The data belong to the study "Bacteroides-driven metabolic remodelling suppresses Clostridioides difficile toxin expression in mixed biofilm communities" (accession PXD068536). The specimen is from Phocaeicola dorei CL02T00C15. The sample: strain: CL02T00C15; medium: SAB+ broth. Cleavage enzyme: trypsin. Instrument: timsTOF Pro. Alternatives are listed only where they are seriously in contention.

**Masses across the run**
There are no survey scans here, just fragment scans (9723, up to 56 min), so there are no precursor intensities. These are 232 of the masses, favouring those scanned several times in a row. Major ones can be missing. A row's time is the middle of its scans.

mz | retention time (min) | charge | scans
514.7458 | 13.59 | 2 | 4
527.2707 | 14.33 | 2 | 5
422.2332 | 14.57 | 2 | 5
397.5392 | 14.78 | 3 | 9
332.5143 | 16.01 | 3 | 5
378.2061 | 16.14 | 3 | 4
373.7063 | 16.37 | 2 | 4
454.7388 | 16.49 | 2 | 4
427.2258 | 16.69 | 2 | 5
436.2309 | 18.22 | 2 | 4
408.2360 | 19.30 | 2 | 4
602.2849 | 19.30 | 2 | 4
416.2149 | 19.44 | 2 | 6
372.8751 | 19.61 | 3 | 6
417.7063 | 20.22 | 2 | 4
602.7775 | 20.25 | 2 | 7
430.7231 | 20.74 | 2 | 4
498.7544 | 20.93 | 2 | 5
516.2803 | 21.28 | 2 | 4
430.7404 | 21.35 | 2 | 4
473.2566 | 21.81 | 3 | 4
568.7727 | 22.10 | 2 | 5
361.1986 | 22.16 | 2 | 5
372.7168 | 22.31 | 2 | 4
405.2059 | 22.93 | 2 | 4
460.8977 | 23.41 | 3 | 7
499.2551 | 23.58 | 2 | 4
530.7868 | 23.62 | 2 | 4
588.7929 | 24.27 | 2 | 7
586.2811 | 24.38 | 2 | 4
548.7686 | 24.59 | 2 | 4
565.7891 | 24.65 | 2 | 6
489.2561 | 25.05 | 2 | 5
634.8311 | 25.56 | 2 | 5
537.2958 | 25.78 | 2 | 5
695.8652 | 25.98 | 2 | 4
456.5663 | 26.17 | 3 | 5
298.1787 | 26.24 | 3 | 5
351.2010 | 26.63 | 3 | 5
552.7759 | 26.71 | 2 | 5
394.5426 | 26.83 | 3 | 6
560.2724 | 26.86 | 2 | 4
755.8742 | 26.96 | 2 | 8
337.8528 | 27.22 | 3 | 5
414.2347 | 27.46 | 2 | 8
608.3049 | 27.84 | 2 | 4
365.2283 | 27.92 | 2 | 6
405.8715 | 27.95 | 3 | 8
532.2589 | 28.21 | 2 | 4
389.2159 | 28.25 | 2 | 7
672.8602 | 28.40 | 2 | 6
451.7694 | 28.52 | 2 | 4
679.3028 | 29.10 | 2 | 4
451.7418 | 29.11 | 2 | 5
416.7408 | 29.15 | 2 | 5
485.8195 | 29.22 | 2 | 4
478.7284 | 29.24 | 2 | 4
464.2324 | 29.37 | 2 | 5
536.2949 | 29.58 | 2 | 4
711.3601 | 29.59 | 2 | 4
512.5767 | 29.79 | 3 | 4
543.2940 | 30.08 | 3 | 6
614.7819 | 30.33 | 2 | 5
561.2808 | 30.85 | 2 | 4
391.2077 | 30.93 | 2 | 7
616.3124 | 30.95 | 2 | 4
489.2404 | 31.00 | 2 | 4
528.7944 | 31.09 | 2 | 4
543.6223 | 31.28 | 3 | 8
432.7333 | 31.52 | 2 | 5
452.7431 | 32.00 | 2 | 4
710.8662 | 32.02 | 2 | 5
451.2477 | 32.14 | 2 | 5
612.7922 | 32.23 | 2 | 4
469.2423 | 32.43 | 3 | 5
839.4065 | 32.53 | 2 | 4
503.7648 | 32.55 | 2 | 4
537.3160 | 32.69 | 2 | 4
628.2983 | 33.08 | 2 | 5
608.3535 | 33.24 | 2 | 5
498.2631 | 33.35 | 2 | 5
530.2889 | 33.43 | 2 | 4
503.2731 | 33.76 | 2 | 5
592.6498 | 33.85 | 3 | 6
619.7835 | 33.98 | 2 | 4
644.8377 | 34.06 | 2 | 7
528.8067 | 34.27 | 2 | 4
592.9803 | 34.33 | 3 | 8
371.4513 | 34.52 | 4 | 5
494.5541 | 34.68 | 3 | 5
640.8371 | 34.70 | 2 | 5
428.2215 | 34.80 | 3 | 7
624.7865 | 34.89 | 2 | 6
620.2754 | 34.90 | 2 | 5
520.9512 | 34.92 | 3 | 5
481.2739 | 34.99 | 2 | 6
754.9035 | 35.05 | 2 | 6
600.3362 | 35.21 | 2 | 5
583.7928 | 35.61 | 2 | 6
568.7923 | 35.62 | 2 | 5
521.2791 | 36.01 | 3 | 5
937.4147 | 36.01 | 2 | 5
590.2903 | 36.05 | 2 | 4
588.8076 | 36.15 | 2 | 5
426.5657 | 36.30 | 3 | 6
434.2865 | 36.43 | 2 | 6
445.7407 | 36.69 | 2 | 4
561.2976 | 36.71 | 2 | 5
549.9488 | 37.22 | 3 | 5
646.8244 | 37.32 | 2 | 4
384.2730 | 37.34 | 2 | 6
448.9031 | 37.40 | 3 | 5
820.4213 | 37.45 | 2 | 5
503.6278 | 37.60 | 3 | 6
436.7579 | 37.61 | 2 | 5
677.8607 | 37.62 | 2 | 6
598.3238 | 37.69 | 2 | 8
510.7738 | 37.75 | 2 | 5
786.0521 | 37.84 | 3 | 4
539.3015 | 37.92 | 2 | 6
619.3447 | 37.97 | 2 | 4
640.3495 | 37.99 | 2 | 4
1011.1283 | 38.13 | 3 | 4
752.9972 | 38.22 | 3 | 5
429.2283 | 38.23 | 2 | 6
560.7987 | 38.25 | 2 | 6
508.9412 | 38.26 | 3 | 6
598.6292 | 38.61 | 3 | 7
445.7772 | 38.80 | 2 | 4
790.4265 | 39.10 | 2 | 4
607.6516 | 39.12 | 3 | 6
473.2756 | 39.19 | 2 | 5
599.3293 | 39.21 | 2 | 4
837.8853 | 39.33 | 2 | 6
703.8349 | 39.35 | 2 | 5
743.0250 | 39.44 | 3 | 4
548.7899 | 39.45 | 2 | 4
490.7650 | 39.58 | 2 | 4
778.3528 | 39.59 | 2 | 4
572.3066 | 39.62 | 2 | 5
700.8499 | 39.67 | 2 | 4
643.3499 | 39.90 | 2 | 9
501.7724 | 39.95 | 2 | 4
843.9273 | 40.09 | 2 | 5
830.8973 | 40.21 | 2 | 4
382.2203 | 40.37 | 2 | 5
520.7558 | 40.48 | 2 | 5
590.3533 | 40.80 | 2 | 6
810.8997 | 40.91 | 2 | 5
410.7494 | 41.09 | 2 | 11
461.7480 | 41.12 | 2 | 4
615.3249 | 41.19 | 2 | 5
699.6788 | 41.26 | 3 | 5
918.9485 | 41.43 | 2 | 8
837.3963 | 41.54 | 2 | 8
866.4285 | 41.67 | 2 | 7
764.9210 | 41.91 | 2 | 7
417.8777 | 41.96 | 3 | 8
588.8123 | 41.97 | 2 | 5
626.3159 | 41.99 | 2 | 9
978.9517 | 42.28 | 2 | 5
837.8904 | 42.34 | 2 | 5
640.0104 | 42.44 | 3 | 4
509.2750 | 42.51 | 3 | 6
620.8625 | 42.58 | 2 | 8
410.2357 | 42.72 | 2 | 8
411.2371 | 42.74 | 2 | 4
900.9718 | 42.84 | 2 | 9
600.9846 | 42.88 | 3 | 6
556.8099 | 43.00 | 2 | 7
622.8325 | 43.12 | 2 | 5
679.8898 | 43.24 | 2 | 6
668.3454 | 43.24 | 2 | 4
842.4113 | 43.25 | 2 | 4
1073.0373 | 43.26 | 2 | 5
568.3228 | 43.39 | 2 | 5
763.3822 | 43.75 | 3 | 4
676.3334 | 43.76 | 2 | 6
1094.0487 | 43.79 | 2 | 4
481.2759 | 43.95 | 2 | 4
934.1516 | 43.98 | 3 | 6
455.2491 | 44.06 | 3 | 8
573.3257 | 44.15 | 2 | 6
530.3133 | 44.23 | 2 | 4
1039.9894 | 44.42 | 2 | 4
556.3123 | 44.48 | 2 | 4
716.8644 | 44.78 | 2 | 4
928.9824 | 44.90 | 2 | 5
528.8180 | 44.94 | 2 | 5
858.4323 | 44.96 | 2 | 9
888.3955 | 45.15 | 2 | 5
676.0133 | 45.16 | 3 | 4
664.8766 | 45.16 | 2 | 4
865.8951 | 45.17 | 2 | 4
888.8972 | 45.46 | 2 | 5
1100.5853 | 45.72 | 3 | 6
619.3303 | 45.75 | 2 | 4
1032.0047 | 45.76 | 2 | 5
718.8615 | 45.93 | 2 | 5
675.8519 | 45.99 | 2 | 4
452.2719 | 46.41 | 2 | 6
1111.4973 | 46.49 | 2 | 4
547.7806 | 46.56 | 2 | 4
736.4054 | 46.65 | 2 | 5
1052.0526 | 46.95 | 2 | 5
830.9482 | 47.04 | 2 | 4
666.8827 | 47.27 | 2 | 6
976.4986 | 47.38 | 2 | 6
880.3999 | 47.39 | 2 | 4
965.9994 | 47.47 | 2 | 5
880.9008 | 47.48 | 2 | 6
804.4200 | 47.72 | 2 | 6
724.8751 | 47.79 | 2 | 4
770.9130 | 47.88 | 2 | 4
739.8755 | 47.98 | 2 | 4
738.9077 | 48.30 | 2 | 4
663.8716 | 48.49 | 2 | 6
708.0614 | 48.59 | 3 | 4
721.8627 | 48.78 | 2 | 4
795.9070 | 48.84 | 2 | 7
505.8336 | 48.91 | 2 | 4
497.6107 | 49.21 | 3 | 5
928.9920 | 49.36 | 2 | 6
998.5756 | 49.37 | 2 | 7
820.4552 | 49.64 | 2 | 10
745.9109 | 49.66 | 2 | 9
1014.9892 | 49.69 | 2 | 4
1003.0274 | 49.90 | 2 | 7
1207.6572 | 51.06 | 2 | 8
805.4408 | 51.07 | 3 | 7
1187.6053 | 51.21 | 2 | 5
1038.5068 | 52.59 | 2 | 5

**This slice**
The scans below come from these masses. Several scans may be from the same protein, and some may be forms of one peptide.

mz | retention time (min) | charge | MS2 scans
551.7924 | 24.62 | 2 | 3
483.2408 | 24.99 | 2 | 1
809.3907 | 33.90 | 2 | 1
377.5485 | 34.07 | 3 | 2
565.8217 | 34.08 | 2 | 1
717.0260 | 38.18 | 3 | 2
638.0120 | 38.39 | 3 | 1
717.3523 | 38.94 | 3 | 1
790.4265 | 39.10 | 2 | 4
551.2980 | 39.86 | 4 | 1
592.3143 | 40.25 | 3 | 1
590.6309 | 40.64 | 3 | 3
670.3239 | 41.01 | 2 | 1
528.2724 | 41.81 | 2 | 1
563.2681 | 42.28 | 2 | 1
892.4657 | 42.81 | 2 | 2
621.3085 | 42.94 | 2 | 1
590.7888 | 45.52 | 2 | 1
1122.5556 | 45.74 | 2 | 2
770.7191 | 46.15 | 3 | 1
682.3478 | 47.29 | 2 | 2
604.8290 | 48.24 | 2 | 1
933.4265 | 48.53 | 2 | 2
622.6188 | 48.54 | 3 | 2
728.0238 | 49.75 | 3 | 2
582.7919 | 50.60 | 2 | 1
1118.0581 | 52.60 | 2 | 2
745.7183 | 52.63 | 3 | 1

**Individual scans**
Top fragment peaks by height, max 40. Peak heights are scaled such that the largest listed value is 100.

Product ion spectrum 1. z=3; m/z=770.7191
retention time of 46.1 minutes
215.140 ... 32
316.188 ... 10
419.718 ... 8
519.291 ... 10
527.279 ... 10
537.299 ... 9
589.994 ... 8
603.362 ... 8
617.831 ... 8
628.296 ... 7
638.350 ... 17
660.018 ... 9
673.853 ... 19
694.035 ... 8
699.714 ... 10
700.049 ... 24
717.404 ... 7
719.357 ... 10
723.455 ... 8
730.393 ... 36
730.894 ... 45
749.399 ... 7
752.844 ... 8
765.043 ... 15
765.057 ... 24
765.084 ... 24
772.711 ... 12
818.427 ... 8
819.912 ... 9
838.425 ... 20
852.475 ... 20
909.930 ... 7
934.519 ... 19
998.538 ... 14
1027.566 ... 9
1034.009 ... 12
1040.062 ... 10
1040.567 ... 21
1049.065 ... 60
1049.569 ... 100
Fragment assignments:
- 752.844: b12++
- 765.043: precursor-NH3+++
- 934.519: y8
- 1034.009: y17++
Hits:
* KDPEYWKDENAQTIINAFK, 0.60
* another sequence or form, 0.40
From: DUF4136 domain-containing protein (GKD17_04660, A0A858XJM5), if the peptide is right

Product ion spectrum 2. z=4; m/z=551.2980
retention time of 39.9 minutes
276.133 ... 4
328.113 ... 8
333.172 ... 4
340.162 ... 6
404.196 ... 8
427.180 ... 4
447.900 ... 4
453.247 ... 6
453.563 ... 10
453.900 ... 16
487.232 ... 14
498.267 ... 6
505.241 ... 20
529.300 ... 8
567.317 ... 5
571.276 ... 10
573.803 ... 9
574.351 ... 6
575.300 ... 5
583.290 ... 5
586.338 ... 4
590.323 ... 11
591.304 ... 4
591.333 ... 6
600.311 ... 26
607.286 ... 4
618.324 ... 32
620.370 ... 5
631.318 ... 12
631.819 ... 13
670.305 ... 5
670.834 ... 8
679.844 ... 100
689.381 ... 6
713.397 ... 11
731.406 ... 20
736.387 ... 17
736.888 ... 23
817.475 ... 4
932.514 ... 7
Fragment assignments:
- 276.133: b2
- 328.113: int. PDD
- 333.172: y3
- 404.196: b3
- 427.180: int. PDDV
- 453.563: y12+++
- 487.232: b4-H2O
- 505.241: b4
- 573.803: y10++
- 574.351: y5
- 600.311: b5-H2O
- 618.324: b5
- 631.318: y11++
- 631.819: y11++ iso1
- 670.305: int. PDDVDK
- 670.834: y12-H2O++
- 679.844: y12++
- 689.381: y6
- 713.397: b6-H2O
- 731.406: b6
- 736.387: y13++
- 736.888: y13++ iso1
- 817.475: y7
- 932.514: y8
Hits:
* FQQTLILPDDVDKDKIDAK, 0.99
From: Heat-shock protein (CE91St7_44130, A0A0K2HQ24)

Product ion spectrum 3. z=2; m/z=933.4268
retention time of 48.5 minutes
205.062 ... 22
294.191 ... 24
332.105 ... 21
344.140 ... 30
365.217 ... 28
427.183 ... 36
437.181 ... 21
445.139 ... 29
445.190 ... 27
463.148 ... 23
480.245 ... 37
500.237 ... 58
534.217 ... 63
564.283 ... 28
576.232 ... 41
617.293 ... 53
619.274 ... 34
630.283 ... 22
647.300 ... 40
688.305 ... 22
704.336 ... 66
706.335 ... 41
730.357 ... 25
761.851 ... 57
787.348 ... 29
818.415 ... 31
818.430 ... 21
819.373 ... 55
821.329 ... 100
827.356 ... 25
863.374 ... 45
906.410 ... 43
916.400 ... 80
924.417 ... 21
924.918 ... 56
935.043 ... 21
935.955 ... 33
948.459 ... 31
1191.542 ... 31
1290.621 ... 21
Fragment assignments:
- 344.140: b3
- 365.217: y3
- 427.183: b4-H2O
- 445.190: b4
- 463.148: int. DDTM
- 480.245: y4
- 576.232: b5
- 617.293: y5
- 704.336: y6
- 761.851: y13++
- 819.373: y14++
- 924.417: precursor-H2O++
- 924.918: precursor-NH3++
- 948.459: y8
- 1191.542: y10
- 1290.621: y11
Hits:
* IDDTMVNEMLSHDAFK, 0.99
From: SusD/RagB family nutrient-binding outer membrane lipoprotein (E1J06_18920, A0A4R4HEP0)

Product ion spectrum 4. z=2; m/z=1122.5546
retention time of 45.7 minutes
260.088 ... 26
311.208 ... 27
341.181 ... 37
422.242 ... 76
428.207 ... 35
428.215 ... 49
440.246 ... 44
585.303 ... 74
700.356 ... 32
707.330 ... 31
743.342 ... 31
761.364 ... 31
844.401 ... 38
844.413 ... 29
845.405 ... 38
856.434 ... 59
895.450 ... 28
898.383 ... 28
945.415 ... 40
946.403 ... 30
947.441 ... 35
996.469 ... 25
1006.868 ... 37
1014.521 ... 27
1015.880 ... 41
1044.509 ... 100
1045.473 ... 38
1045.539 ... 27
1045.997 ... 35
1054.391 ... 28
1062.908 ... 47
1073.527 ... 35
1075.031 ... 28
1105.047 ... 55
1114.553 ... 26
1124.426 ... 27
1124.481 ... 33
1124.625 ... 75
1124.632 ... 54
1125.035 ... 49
Fragment assignments:
- 260.088: int. GSD
- 341.181: b4
- 422.242: y3
- 440.246: b5
- 585.303: y4
- 856.434: b9
- 945.415: y8
- 1014.521: b11
- 1044.509: y9
Hits:
* VGPSVSTDLSASVVTGSDYQFK, 0.90
From: Lipoprotein (E1J06_13170, A0AAX2R576)

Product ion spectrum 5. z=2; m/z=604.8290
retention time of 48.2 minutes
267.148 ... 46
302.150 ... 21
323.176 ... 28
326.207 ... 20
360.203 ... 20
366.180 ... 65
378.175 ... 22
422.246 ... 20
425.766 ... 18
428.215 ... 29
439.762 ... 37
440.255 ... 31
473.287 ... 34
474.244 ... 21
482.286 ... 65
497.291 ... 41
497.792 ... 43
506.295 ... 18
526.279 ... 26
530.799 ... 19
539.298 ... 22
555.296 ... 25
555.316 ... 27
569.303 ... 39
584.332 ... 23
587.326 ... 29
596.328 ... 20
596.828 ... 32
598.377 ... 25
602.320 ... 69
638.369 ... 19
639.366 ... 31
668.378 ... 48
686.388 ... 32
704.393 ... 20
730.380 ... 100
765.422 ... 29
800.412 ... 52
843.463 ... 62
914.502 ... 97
Fragment assignments:
- 267.148: a2
- 360.203: y3
- 366.180: b3
- 428.215: int. ELAN
- 473.287: y4
- 602.320: y5
- 730.380: y6
- 843.463: y7
- 914.502: y8
Hits:
* FFALQELANR, 0.99
From: Glutamine synthetase (glnA, A0AA37KI05)

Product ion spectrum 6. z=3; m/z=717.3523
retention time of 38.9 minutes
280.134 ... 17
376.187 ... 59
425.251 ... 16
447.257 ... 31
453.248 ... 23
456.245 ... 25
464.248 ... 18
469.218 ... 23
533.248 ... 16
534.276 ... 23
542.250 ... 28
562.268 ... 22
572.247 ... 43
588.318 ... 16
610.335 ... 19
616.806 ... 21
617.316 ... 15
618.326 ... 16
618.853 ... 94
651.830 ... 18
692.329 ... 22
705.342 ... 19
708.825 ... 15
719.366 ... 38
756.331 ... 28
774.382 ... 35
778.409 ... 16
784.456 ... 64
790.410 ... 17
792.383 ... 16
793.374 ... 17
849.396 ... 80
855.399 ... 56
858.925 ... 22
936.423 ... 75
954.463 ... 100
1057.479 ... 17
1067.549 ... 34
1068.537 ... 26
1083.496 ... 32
Fragment assignments:
- 447.257: y4
- 533.248: y10-H2O++
- 534.276: b10++
- 542.250: y10++
- 572.247: b5
- 756.331: b7
- 849.396: y8
- 855.399: b8
- 936.423: y9
- 954.463: b9
- 1067.549: b10
- 1083.496: y10
Hits:
* DGVYHPSVVIFSGTEDN[+0.9840]GKK, 0.75
* another sequence or form, 0.25
From: Lipoprotein (E1J06_13170, A0AAX2R576), if the peptide is right

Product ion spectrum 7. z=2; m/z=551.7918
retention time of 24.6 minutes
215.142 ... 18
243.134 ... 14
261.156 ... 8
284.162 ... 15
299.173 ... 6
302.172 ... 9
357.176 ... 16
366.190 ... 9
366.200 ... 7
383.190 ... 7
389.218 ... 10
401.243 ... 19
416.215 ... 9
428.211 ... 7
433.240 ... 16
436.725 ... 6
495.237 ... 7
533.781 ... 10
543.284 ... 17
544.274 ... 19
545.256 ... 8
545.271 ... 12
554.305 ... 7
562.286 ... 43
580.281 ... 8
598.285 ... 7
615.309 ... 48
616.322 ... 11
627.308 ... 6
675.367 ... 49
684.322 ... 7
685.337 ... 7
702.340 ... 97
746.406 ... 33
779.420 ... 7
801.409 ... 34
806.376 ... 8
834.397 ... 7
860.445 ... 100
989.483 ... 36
Fragment assignments:
- 261.156: y2
- 284.162: b3-H2O
- 302.172: b3
- 389.218: y4
- 401.243: b4
- 543.284: precursor-NH3++
- 598.285: y6-NH3
- 615.309: y6
- 684.322: y7-H2O
- 702.340: y7
- 801.409: y8
Hits:
* TSLVSPEGANK, 0.99
From: Beta-galactosidase (CE91St7_45450, A0AA37KMN6)

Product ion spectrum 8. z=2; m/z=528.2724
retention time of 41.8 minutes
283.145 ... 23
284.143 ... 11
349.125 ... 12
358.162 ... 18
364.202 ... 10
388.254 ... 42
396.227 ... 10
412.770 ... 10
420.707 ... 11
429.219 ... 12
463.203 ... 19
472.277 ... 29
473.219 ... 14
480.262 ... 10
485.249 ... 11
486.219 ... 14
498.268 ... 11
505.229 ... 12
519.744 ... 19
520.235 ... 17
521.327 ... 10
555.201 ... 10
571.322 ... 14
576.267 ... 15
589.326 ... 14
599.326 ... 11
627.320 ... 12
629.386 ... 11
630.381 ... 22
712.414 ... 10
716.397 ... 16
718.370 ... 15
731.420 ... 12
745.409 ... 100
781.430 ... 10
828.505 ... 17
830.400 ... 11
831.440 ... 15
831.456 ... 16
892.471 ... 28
Fragment assignments:
- 283.145: a2
- 358.162: int. DEI
- 364.202: y7-H2O++
- 388.254: y4
- 505.229: int. FDEI
- 555.201: b4
- 630.381: y6
- 745.409: y7
- 892.471: y8
Hits:
* YFDEILAGK, 0.99
From: ASCH domain-containing protein (DWW04_13245, A0A412Z5H8)

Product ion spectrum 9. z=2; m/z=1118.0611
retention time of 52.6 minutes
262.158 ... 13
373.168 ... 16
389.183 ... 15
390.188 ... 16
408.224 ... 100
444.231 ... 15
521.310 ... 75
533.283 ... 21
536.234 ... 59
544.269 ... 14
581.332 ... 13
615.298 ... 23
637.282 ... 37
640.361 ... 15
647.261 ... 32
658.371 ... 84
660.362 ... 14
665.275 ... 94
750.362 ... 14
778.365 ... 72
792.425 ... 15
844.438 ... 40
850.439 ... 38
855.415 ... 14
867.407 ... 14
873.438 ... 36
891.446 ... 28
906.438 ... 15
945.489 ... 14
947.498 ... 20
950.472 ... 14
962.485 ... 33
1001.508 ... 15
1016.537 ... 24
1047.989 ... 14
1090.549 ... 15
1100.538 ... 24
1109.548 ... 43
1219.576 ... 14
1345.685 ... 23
Fragment assignments:
- 389.183: b4-H2O
- 408.224: y3
- 521.310: y4
- 536.234: b5
- 637.282: a6
- 647.261: b6-H2O
- 658.371: y5
- 665.275: b6
- 750.362: a7
- 778.365: b7
- 844.438: y6
- 850.439: y14++
- 873.438: b8-H2O
- 891.446: b8
- 906.438: y15-NH3++
- 945.489: y7
- 950.472: y16++
- 962.485: b9
- 1016.537: y8
- 1090.549: b10
- 1109.548: precursor-NH3++
- 1219.576: b11
Hits:
* YATAEELLAQEATWHIFNK, 0.99
From: Lipoprotein (E1J06_13170, A0AAX2R576)

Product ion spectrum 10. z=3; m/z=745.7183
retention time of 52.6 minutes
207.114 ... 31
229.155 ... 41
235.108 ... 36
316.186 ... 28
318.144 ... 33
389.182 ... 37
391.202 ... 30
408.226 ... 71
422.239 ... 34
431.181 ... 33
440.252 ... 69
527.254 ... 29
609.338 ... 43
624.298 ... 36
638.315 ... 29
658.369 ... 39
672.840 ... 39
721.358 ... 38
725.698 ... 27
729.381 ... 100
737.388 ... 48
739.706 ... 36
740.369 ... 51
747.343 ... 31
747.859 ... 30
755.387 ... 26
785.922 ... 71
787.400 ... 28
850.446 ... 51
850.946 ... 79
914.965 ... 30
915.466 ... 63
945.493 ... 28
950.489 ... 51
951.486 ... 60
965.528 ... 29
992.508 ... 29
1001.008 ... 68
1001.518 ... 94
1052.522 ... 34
Same neutral mass as scan 9, at another charge and at about the same time. Shared peaks include that scan's y3, y5, y7, y14++ and y16++.
Fragment assignments:
- 207.114: a2
- 235.108: b2
- 318.144: b3-H2O
- 389.182: b4-H2O
- 391.202: y3-NH3
- 408.226: y3
- 431.181: int. TAEE
- 658.369: y5
- 672.840: y11++
- 729.381: y12++
- 739.706: precursor-H2O+++
- 785.922: y13++
- 850.446: y14++
- 850.946: y14++ iso1
- 914.965: y15++
- 915.466: y15++ iso1
- 945.493: y7
- 950.489: y16++
- 1001.008: y17++
- 1001.518: y17++ iso1
Hits:
* YATAEELLAQEATWHIFNK, 0.90
From: Lipoprotein (E1J06_13170, A0AAX2R576)

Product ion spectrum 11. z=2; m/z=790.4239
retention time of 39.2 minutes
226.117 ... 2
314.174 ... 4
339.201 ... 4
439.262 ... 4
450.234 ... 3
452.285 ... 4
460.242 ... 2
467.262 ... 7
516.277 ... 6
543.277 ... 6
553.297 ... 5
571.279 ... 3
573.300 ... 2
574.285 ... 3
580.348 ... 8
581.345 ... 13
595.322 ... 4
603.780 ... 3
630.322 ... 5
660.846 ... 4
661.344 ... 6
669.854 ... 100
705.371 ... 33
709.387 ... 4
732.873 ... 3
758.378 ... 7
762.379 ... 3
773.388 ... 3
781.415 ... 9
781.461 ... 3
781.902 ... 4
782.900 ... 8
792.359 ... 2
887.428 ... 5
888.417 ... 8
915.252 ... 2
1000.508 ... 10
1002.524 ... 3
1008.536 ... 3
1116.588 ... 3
Fragment assignments:
- 226.117: int. APG
- 339.201: b4
- 452.285: int. PGAIL
- 467.262: b6
- 516.277: y6
- 580.348: b7
- 630.322: y7
- 660.846: y14-H2O++
- 661.344: y14-NH3++
- 669.854: y14++
- 705.371: y15++
- 758.378: y8
- 781.415: precursor-H2O++
- 781.902: precursor-NH3++
- 887.428: y9
- 1000.508: y10
Hits:
* GIAPGAILEQNPAGGSK, 0.99
From: PASTA domain-containing protein (CE91St7_06370, A0A076IXV9)

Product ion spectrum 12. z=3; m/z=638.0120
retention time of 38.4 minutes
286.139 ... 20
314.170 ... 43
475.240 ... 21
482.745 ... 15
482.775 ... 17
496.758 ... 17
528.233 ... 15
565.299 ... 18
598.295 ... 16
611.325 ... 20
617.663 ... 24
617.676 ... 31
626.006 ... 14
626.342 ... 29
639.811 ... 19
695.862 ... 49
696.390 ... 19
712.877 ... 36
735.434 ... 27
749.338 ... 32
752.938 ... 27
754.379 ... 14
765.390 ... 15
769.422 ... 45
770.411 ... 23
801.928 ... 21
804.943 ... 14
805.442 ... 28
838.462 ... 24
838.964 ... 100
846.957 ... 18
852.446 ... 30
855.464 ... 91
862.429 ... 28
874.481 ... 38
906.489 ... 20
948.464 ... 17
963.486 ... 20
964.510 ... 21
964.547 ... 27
Fragment assignments:
- 286.139: b3-H2O
- 482.775: y8++
- 712.877: y12++
- 735.434: y6
- 769.422: y13++
- 804.943: y14++
- 846.957: y15-NH3++
- 855.464: y15++
- 948.464: b9
- 964.547: y8
Hits:
* TTTAINQAFTQSPYLKK, 0.90
From: DUF4136 domain-containing protein (GKD17_04660, A0A858XJM5)

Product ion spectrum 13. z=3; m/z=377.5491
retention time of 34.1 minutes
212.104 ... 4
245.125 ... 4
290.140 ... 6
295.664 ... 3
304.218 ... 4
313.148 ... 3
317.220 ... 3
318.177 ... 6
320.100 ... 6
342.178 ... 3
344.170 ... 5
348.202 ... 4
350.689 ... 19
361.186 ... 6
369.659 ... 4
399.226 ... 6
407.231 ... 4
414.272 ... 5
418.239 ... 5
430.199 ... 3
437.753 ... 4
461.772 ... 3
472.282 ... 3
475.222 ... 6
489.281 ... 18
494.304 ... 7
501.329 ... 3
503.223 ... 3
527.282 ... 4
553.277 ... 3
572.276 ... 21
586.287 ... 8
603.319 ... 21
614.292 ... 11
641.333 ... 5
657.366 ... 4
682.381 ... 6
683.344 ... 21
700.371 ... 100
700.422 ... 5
Fragment assignments:
- 212.104: int. PN
- 318.177: b3
- 342.178: y6-NH3++
- 350.689: y6++
- 407.231: y7++
- 418.239: y3
- 489.281: y4
- 586.287: y5-NH3
- 603.319: y5
- 683.344: y6-NH3
- 700.371: y6
Hits:
* FGLIPNADRK, 0.99
From: FimB/Mfa2 family fimbrial subunit (CE91St7_02460, A0AA37NHA8)

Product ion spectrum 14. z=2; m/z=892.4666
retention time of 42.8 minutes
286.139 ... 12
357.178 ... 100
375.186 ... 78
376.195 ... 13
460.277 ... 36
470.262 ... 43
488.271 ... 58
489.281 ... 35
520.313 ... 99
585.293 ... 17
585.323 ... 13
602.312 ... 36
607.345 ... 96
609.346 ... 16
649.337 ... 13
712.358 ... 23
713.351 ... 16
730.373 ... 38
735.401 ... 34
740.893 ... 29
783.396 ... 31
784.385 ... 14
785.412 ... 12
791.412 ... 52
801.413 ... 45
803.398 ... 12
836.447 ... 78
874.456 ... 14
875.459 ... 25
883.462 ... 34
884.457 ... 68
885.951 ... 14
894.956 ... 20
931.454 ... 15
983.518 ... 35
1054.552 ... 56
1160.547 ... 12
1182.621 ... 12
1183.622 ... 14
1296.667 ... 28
Relative to scan 12, the neutral mass is about 128.10 Da lighter. Shifted by that mass, divided by the ion's charge: scan 12's y6 to 607.345 (y5 here), y8 to 836.447 (y7 here), y14++ to 740.893 (y13++ here), y15++ to 791.412 (y14++ here).
Fragment assignments:
- 286.139: b3-H2O
- 357.178: b4-H2O
- 375.186: b4
- 460.277: a5
- 470.262: b5-H2O
- 488.271: b5
- 520.313: y4
- 585.293: b6-NH3
- 602.312: b6
- 607.345: y5
- 712.358: b7-H2O
- 713.351: b7-NH3
- 730.373: b7
- 735.401: y6
- 740.893: y13++
- 783.396: b8-H2O
- 784.385: b8-NH3
- 791.412: y14++
- 801.413: b8
- 836.447: y7
- 883.462: precursor-H2O++
- 931.454: b9-NH3
- 983.518: y8
- 1054.552: y9
- 1160.547: b11-NH3
- 1182.621: y10
- 1183.622: y10 iso1
- 1296.667: y11
Hits:
* TTTAINQAFTQSPYLK, 0.99
From: DUF4136 domain-containing protein (GKD17_04660, A0A858XJM5)

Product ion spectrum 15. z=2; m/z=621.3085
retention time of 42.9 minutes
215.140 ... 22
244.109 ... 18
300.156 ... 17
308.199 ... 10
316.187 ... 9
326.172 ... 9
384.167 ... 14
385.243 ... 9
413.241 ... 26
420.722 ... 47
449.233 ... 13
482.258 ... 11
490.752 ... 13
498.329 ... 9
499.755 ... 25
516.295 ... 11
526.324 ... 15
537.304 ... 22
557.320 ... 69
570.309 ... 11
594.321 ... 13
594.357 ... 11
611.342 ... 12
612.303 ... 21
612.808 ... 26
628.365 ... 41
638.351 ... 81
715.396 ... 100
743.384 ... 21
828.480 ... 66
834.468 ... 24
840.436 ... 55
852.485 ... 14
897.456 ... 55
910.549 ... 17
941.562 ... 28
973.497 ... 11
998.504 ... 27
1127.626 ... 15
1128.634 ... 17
Fragment assignments:
- 244.109: b2
- 384.167: b4-H2O
- 420.722: y7++
- 449.233: y8++
- 490.752: y9-H2O++
- 499.755: y9++
- 557.320: y4
- 612.303: precursor-H2O++
- 612.808: precursor-H2O++ iso1
- 743.384: y6
- 840.436: y7
- 897.456: y8
- 998.504: y9
Hits:
* GWTGPGEPWVR, 0.99
From: SusD/RagB family nutrient-binding outer membrane lipoprotein (E1J06_18920, A0A4R4HEP0)
Likely also present: IGELISPAEIAK/2 at m/z 620.86, with b3 300.156, b4 413.241, b5 526.324, y6 628.365, y7 715.396, y8 828.480, y9 941.562, y11 1127.626

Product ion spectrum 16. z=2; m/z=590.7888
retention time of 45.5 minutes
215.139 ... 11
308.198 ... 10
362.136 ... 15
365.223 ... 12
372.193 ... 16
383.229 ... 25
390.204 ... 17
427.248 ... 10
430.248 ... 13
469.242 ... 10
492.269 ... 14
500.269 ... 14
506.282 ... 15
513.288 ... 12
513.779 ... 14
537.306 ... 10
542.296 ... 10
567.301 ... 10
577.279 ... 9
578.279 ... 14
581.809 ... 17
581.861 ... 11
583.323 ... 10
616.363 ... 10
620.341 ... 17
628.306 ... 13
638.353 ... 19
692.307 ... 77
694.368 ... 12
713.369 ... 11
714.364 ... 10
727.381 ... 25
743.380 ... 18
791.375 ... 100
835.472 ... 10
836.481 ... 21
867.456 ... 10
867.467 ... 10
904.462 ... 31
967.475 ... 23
Fragment assignments:
- 362.136: int. VDM[+15.9949]
- 372.193: b3-H2O
- 390.204: b3
- 430.248: y3
- 577.279: y4
- 628.306: y5-CH4SO
- 692.307: y5
- 727.381: y6-CH4SO
- 791.375: y6
- 904.462: y7
Hits:
* EFIVDM[+15.9949]WPK, 0.99
From: Lipoprotein (E1J06_13170, A0AAX2R576)

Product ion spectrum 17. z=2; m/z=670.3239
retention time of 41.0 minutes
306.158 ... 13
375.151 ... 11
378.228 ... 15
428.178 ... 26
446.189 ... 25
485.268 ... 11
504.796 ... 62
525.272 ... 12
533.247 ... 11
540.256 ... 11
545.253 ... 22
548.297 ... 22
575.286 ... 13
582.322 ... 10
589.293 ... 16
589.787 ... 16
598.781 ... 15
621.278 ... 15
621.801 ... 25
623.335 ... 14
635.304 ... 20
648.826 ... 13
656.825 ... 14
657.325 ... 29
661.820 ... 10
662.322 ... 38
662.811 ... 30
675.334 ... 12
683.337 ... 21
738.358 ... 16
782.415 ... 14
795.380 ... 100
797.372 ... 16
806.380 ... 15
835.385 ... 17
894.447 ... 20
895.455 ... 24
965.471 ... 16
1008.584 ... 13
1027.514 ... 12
Fragment assignments:
- 306.158: y2
- 375.151: b4
- 428.178: b5-H2O
- 446.189: b5
- 545.253: b6
- 623.335: y5
- 738.358: y6
- 795.380: y7
- 894.447: y8
- 965.471: y9
Hits:
* STADAVGDVAFMR, 0.99
From: Membrane protein (CE91St7_03470, A0A076J024)

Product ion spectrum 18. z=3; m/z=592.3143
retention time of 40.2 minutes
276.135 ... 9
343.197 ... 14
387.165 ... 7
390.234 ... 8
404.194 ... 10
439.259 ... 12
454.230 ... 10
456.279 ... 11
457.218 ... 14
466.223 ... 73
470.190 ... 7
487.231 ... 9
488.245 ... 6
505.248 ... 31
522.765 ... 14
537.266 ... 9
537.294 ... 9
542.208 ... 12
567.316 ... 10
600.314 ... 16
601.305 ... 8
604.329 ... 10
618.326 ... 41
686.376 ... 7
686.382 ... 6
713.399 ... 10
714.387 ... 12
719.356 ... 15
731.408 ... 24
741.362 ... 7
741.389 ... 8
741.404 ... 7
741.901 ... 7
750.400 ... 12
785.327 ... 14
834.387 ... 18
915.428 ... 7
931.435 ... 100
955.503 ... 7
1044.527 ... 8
Against scan 2, this peptide measures about 427.24 Da lighter. Shared peaks include that scan's b2, b3, b4, b5 and b6. Moved by the same mass, divided by the ion's charge: that scan's y7 to 390.234 (y3 here), y12++ to 466.223 (y8++ here), y13++ to 522.765 (y9++ here).
Fragment assignments:
- 276.135: b2
- 343.197: int. QTL
- 387.165: b3-NH3
- 390.234: y3
- 404.194: b3
- 439.259: int. ILPD
- 457.218: y8-H2O++
- 466.223: y8++
- 487.231: b4-H2O
- 505.248: b4
- 522.765: y9++
- 542.208: int. PDDVD
- 600.314: b5-H2O
- 601.305: b5-NH3
- 604.329: y5
- 618.326: b5
- 686.376: y12++
- 713.399: b6-H2O
- 714.387: b6-NH3
- 719.356: y6
- 731.408: b6
- 741.389: y13-H2O++
- 741.901: y13-NH3++
- 750.400: y13++
- 834.387: y7
- 931.435: y8
- 1044.527: y9
Hits:
* FQQTLILPDDVDKDK, 0.99
From: Heat-shock protein (CE91St7_44130, A0A0K2HQ24)

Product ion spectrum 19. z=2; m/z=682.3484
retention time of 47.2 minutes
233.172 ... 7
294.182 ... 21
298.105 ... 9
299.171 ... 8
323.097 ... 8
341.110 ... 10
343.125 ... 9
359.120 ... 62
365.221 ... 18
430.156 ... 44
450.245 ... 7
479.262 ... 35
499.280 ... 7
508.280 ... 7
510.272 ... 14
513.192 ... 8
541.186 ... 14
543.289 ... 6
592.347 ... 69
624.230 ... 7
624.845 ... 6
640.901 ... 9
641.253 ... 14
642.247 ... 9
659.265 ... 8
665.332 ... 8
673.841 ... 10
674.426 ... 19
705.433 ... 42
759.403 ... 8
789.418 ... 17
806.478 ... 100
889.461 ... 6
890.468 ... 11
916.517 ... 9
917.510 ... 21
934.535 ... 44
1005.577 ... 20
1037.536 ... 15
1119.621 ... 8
Fragment assignments:
- 294.182: y2
- 299.171: int. INA
- 341.110: b3-H2O
- 359.120: b3
- 365.221: y3
- 430.156: b4
- 479.262: y4
- 541.186: b5-NH3
- 592.347: y5
- 641.253: b6-H2O
- 642.247: b6-NH3
- 659.265: b6
- 673.841: precursor-NH3++
- 705.433: y6
- 806.478: y7
- 916.517: y8-H2O
- 917.510: y8-NH3
- 934.535: y8
- 1005.577: y9
- 1119.621: y10
Hits:
* DENAQTIINAFK, 0.99
From: DUF4136 domain-containing protein (GKD17_04660, A0A858XJM5)

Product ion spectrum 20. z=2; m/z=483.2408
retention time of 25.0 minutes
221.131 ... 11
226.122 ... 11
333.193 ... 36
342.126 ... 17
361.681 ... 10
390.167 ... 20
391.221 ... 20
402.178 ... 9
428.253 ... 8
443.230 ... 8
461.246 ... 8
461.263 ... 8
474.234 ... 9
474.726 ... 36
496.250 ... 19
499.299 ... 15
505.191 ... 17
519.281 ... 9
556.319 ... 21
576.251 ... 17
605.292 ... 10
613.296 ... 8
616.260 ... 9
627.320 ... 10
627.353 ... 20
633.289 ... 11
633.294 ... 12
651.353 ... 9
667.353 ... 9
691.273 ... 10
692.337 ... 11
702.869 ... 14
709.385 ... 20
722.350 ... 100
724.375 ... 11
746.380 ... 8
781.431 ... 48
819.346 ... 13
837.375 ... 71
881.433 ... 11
Fragment assignments:
- 226.122: b2-H2O
- 333.193: y2
- 361.681: y5++
- 390.167: int. PEY
- 474.234: precursor-H2O++
- 474.726: precursor-NH3++
- 496.250: y3
- 505.191: int. DPEY
- 605.292: a5
- 616.260: b5-NH3
- 633.289: b5
- 722.350: y5
- 837.375: y6
Hits:
* KDPEYWK, 0.85
* another sequence or form, 0.15
From: DUF4136 domain-containing protein (GKD17_04660, A0A858XJM5)

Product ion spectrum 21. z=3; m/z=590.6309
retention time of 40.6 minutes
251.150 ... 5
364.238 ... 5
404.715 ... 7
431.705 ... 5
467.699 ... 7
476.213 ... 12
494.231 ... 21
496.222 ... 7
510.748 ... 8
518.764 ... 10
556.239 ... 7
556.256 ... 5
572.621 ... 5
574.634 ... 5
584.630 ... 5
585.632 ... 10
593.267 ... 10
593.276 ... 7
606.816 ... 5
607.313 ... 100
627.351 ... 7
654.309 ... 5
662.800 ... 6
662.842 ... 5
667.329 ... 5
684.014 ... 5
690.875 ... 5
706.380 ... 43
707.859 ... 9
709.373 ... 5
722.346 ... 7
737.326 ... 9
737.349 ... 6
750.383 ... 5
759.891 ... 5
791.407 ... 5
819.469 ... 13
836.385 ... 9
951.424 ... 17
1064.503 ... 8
Fragment assignments:
- 251.150: b2
- 364.238: b3
- 467.699: b8-NH3++
- 476.213: b8++
- 494.231: y4
- 584.630: precursor-H2O+++
- 607.313: b5
- 706.380: y6
- 722.346: b6
- 819.469: y7
- 836.385: b7
- 951.424: b8
- 1064.503: b9
Hits:
* IHINEDNDLVISMEK, 0.99
From: Heat-shock protein (CE91St7_44130, A0A0K2HQ24)

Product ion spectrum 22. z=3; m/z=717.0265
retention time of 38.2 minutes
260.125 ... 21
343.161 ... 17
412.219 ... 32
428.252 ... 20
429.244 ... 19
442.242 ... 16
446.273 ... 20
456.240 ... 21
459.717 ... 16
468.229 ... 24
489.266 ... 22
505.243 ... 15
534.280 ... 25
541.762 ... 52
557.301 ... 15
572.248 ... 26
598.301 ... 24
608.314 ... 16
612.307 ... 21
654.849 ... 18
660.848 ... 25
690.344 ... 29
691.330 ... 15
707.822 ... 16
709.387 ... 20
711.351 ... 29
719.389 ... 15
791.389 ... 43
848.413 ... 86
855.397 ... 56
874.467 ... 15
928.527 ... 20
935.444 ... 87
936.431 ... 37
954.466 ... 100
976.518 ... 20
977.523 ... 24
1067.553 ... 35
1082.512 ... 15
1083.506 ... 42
Fragment assignments:
- 429.244: y4-NH3
- 446.273: y4
- 459.717: y9-NH3++
- 468.229: y9++
- 534.280: b10++
- 541.762: y10++
- 572.248: b5
- 598.301: y11++
- 690.344: y6
- 711.351: precursor-NH3+++
- 791.389: y7
- 848.413: y8
- 855.397: b8
- 935.444: y9
- 954.466: b9
- 1067.553: b10
- 1082.512: y10
Hits:
* DGVYHPSVVIFSGTEDNGKK, 0.90
From: Lipoprotein (E1J06_13170, A0AAX2R576)

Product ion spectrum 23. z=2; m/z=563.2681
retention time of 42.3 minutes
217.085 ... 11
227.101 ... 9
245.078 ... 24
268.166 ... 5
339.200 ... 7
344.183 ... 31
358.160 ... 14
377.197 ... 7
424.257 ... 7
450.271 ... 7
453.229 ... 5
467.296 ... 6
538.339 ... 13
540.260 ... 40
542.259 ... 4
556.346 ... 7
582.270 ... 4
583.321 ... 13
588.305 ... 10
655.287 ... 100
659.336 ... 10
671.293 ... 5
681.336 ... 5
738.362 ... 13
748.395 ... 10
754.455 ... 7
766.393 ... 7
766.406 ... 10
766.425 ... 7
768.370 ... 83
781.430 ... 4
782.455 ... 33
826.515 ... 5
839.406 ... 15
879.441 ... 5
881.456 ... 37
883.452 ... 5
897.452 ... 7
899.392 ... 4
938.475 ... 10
Fragment assignments:
- 245.078: b2
- 358.160: b3
- 377.197: y3
- 540.260: y4
- 655.287: y5
- 768.370: y6
- 881.456: y7
Hits:
* DELIDYAMR, 0.99
From: DUF2795 domain-containing protein (CE91St7_17400, A0A076J565)
Likely also present: SVVTGVEMFR/2 at m/z 562.79, with y3 453.229, y4 582.270, y5 681.336, y6 738.362, y7 839.406, y8 938.475

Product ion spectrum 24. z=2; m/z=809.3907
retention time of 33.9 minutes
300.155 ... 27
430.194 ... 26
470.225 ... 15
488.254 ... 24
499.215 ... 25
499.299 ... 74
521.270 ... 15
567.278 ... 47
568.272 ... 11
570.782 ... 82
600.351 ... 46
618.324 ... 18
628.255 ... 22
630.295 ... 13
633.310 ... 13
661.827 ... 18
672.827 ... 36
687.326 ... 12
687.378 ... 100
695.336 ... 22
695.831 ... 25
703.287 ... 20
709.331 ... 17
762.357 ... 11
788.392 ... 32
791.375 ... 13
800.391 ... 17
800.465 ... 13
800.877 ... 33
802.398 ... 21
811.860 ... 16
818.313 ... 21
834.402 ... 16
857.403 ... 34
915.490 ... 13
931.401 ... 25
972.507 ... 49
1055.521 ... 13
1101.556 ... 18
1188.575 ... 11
Fragment assignments:
- 430.194: b4
- 499.215: b5-H2O
- 499.299: y4
- 600.351: y5
- 628.255: b6-H2O
- 687.378: y6
- 695.336: y13++
- 695.831: y13++ iso1
- 703.287: b7
- 800.391: precursor-H2O++
- 800.465: y7
- 800.877: precursor-NH3++
- 818.313: b8
- 915.490: y8
- 931.401: b9
- 972.507: y9
- 1101.556: y10
- 1188.575: y11
Hits:
* DINSSEGDISTPNIR, 0.99
From: SusD/RagB family nutrient-binding outer membrane lipoprotein (E1J06_18920, A0A4R4HEP0)

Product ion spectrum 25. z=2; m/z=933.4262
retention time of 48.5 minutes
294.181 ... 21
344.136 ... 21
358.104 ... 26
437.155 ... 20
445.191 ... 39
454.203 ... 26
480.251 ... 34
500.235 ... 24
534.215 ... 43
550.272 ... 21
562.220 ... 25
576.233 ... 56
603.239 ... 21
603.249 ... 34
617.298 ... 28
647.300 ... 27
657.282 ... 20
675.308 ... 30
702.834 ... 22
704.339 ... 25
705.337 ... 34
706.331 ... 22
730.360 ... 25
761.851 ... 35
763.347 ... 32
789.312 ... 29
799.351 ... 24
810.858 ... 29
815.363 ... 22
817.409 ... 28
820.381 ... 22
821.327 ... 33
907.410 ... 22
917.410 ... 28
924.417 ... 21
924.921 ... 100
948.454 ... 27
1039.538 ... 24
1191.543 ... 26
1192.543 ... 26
The same precursor as scan 3 and at about the same time. The peaks in common include scan 3's b4, b5, y4, y5, y6, y8, y10 and y13++.
Fragment assignments:
- 294.181: y2
- 445.191: b4
- 480.251: y4
- 576.233: b5
- 617.298: y5
- 647.300: a6
- 657.282: b6-H2O
- 675.308: b6
- 704.339: y6
- 761.851: y13++
- 810.858: y14-NH3++
- 817.409: y7
- 924.417: precursor-H2O++
- 924.921: precursor-NH3++
- 948.454: y8
- 1191.543: y10
- 1192.543: y10 iso1
Hits:
* IDDTMVNEMLSHDAFK, 0.99
From: SusD/RagB family nutrient-binding outer membrane lipoprotein (E1J06_18920, A0A4R4HEP0)

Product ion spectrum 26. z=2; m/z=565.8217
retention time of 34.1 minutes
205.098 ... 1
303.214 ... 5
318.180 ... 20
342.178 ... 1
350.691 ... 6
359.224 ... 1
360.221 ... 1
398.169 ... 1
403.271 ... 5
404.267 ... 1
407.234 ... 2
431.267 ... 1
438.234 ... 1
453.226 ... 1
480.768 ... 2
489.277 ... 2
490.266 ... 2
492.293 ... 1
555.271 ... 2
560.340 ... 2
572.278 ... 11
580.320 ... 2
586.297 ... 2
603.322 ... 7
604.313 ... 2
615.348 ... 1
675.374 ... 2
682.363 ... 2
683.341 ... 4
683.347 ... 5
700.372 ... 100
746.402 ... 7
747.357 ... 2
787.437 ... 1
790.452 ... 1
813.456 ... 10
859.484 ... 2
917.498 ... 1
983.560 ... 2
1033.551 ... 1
The same neutral mass as scan 13, in a different charge state and at about the same time. Shared peaks include that scan's b3, y4, y5, y6, y6++ and y7++.
Fragment assignments:
- 205.098: b2
- 303.214: y2
- 318.180: b3
- 342.178: y6-NH3++
- 350.691: y6++
- 398.169: int. PNAD
- 403.271: a4
- 407.234: y7++
- 431.267: b4
- 489.277: y4
- 492.293: y9++
- 586.297: y5-NH3
- 603.322: y5
- 682.363: y6-H2O
- 683.347: y6-NH3
- 700.372: y6
- 813.456: y7
- 983.560: y9
Hits:
* FGLIPNADRK, 0.99
From: FimB/Mfa2 family fimbrial subunit (CE91St7_02460, A0AA37NHA8)

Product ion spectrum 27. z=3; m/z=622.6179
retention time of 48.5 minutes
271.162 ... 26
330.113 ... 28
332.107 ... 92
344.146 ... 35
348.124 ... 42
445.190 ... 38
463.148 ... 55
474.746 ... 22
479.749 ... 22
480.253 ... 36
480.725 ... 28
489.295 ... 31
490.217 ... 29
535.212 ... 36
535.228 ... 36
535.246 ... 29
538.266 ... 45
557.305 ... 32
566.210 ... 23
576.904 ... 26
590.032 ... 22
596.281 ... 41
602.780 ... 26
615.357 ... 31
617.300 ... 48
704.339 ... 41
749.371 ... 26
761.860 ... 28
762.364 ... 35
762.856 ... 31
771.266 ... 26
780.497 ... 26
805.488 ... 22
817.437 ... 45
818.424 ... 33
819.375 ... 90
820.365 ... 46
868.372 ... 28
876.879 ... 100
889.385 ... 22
The same neutral mass as scan 25, at another charge and at about the same time. The peaks in common include scan 25's b4, y4, y5, y6 and y13++.
Fragment assignments:
- 330.113: int. DTM-H2O
- 332.107: int. DDT
- 344.146: b3
- 348.124: int. DTM
- 445.190: b4
- 463.148: int. DDTM
- 480.253: y4
- 596.281: y10++
- 617.300: y5
- 704.339: y6
- 761.860: y13++
- 762.364: y13++ iso1
- 819.375: y14++
- 868.372: y15-NH3++
- 876.879: y15++
Hits:
* IDDTMVNEMLSHDAFK, 0.99
From: SusD/RagB family nutrient-binding outer membrane lipoprotein (E1J06_18920, A0A4R4HEP0)

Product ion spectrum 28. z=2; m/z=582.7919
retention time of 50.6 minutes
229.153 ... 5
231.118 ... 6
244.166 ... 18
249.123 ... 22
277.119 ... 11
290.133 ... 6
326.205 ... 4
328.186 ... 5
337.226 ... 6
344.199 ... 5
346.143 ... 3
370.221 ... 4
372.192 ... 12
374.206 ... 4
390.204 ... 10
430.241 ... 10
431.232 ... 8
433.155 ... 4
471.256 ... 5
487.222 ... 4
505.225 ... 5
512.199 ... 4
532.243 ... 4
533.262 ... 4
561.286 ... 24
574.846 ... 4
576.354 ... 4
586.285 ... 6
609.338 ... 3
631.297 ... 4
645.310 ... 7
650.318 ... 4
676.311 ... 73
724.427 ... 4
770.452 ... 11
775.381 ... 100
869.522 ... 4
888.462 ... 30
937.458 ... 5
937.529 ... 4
Relative to scan 16, this peptide measures about 15.99 Da lighter. Recurring here: that scan's b3 and y3. Shifted by that mass: scan 16's y4 to 561.286, y5 to 676.311, y6 to 775.381, y7 to 888.462.
Fragment assignments:
- 244.166: y2
- 249.123: a2
- 277.119: b2
- 328.186: int. IVD
- 346.143: int. VDM
- 372.192: b3-H2O
- 390.204: b3
- 430.241: y3
- 433.155: int. DMW
- 471.256: b4-H2O
- 561.286: y4
- 586.285: b5-H2O
- 676.311: y5
- 775.381: y6
- 888.462: y7
Hits:
* EFIVDMWPK, 0.99
From: Lipoprotein (E1J06_13170, A0AAX2R576)

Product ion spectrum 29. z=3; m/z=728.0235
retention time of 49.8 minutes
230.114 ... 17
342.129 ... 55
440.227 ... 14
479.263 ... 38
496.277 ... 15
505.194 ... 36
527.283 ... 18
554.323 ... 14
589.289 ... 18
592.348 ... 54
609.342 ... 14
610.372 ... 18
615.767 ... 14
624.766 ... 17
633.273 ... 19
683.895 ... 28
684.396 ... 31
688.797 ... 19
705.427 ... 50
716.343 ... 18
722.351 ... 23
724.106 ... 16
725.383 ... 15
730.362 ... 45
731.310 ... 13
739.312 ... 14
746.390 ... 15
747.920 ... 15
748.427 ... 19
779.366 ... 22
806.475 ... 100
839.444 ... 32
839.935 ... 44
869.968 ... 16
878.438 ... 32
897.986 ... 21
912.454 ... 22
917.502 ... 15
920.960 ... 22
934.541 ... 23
Against scan 19, the neutral mass is about 818.37 Da heavier. Shared peaks include scan 19's y4, y5, y6, y7 and y8.
Fragment assignments:
- 230.114: int. QT
- 342.129: b3
- 479.263: y4
- 505.194: b4
- 592.348: y5
- 615.767: b10-H2O++
- 624.766: b10++
- 688.797: b11++
- 705.427: y6
- 722.351: precursor-NH3+++
- 739.312: b12++
- 746.390: y13++
- 806.475: y7
- 839.444: y14++
- 912.454: y15-NH3++
- 917.502: y8-NH3
- 920.960: y15++
- 934.541: y8
Hits:
* DPEYWKDENAQTIINAFK, 0.90
From: DUF4136 domain-containing protein (GKD17_04660, A0A858XJM5)

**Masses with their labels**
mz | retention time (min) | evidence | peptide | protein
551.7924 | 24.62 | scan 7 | TSLVSPEGANK | Beta-galactosidase (A0AA37KMN6)
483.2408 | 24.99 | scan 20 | KDPEYWK | DUF4136 domain-containing protein (A0A858XJM5)
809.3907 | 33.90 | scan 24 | DINSSEGDISTPNIR | SusD/RagB family nutrient-binding outer membrane lipoprotein (A0A4R4HEP0)
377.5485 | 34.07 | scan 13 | FGLIPNADRK | FimB/Mfa2 family fimbrial subunit (A0AA37NHA8)
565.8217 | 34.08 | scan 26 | FGLIPNADRK | FimB/Mfa2 family fimbrial subunit (A0AA37NHA8)
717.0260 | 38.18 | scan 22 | DGVYHPSVVIFSGTEDNGKK | Lipoprotein (A0AAX2R576)
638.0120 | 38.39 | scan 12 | TTTAINQAFTQSPYLKK | DUF4136 domain-containing protein (A0A858XJM5)
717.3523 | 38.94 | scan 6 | DGVYHPSVVIFSGTEDN[+0.9840]GKK (uncertain) | Lipoprotein (A0AAX2R576), if the peptide is right
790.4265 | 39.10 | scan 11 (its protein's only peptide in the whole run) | GIAPGAILEQNPAGGSK | PASTA domain-containing protein (A0A076IXV9) (rests on one peptide)
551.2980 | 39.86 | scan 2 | FQQTLILPDDVDKDKIDAK | Heat-shock protein (A0A0K2HQ24)
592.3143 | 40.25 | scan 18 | FQQTLILPDDVDKDK | Heat-shock protein (A0A0K2HQ24)
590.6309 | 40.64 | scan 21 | IHINEDNDLVISMEK | Heat-shock protein (A0A0K2HQ24)
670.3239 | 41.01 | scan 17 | STADAVGDVAFMR | Membrane protein (A0A076J024)
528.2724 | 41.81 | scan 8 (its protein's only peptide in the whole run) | YFDEILAGK | ASCH domain-containing protein (A0A412Z5H8) (rests on one peptide)
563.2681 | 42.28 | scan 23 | DELIDYAMR | DUF2795 domain-containing protein (A0A076J565)
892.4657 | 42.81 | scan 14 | TTTAINQAFTQSPYLK | DUF4136 domain-containing protein (A0A858XJM5)
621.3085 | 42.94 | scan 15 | GWTGPGEPWVR | SusD/RagB family nutrient-binding outer membrane lipoprotein (A0A4R4HEP0)
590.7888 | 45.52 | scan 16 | EFIVDM[+15.9949]WPK | Lipoprotein (A0AAX2R576)
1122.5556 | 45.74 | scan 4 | VGPSVSTDLSASVVTGSDYQFK | Lipoprotein (A0AAX2R576)
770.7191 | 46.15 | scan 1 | KDPEYWKDENAQTIINAFK (uncertain) | DUF4136 domain-containing protein (A0A858XJM5), if the peptide is right
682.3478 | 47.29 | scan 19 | DENAQTIINAFK | DUF4136 domain-containing protein (A0A858XJM5)
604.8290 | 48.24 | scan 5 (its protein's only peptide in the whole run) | FFALQELANR | glnA (rests on one peptide)
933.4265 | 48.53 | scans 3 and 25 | IDDTMVNEMLSHDAFK | SusD/RagB family nutrient-binding outer membrane lipoprotein (A0A4R4HEP0)
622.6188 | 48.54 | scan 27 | IDDTMVNEMLSHDAFK | SusD/RagB family nutrient-binding outer membrane lipoprotein (A0A4R4HEP0)
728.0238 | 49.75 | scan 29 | DPEYWKDENAQTIINAFK | DUF4136 domain-containing protein (A0A858XJM5)
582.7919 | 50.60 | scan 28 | EFIVDMWPK | Lipoprotein (A0AAX2R576)
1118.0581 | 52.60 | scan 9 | YATAEELLAQEATWHIFNK | Lipoprotein (A0AAX2R576)
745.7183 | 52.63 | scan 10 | YATAEELLAQEATWHIFNK | Lipoprotein (A0AAX2R576)

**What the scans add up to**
- Scans 2, 18 and 21: 3 peptides of Heat-shock protein (CE91St7_44130, A0A0K2HQ24). These scans cover residues 60-74 and 101-119 of its 147 residues.
- Scans 3, 15, 24, 25 and 27: 3 peptides of SusD/RagB family nutrient-binding outer membrane lipoprotein (E1J06_18920, A0A4R4HEP0). These scans cover residues 26-40, 329-339 and 484-499 of its 619 residues.
- Scans 4, 9, 10, 16, 22 and 28: 4 peptides of Lipoprotein (E1J06_13170, A0AAX2R576). These scans cover residues 162-200, 384-405 and 447-455 of its 455 residues. Scan 6 may belong here too.
- Scans 12, 14, 19, 20 and 29: 5 peptides of DUF4136 domain-containing protein (GKD17_04660, A0A858XJM5). These scans cover residues 61-79 and 196-212 of its 212 residues. Scan 1 may belong here too.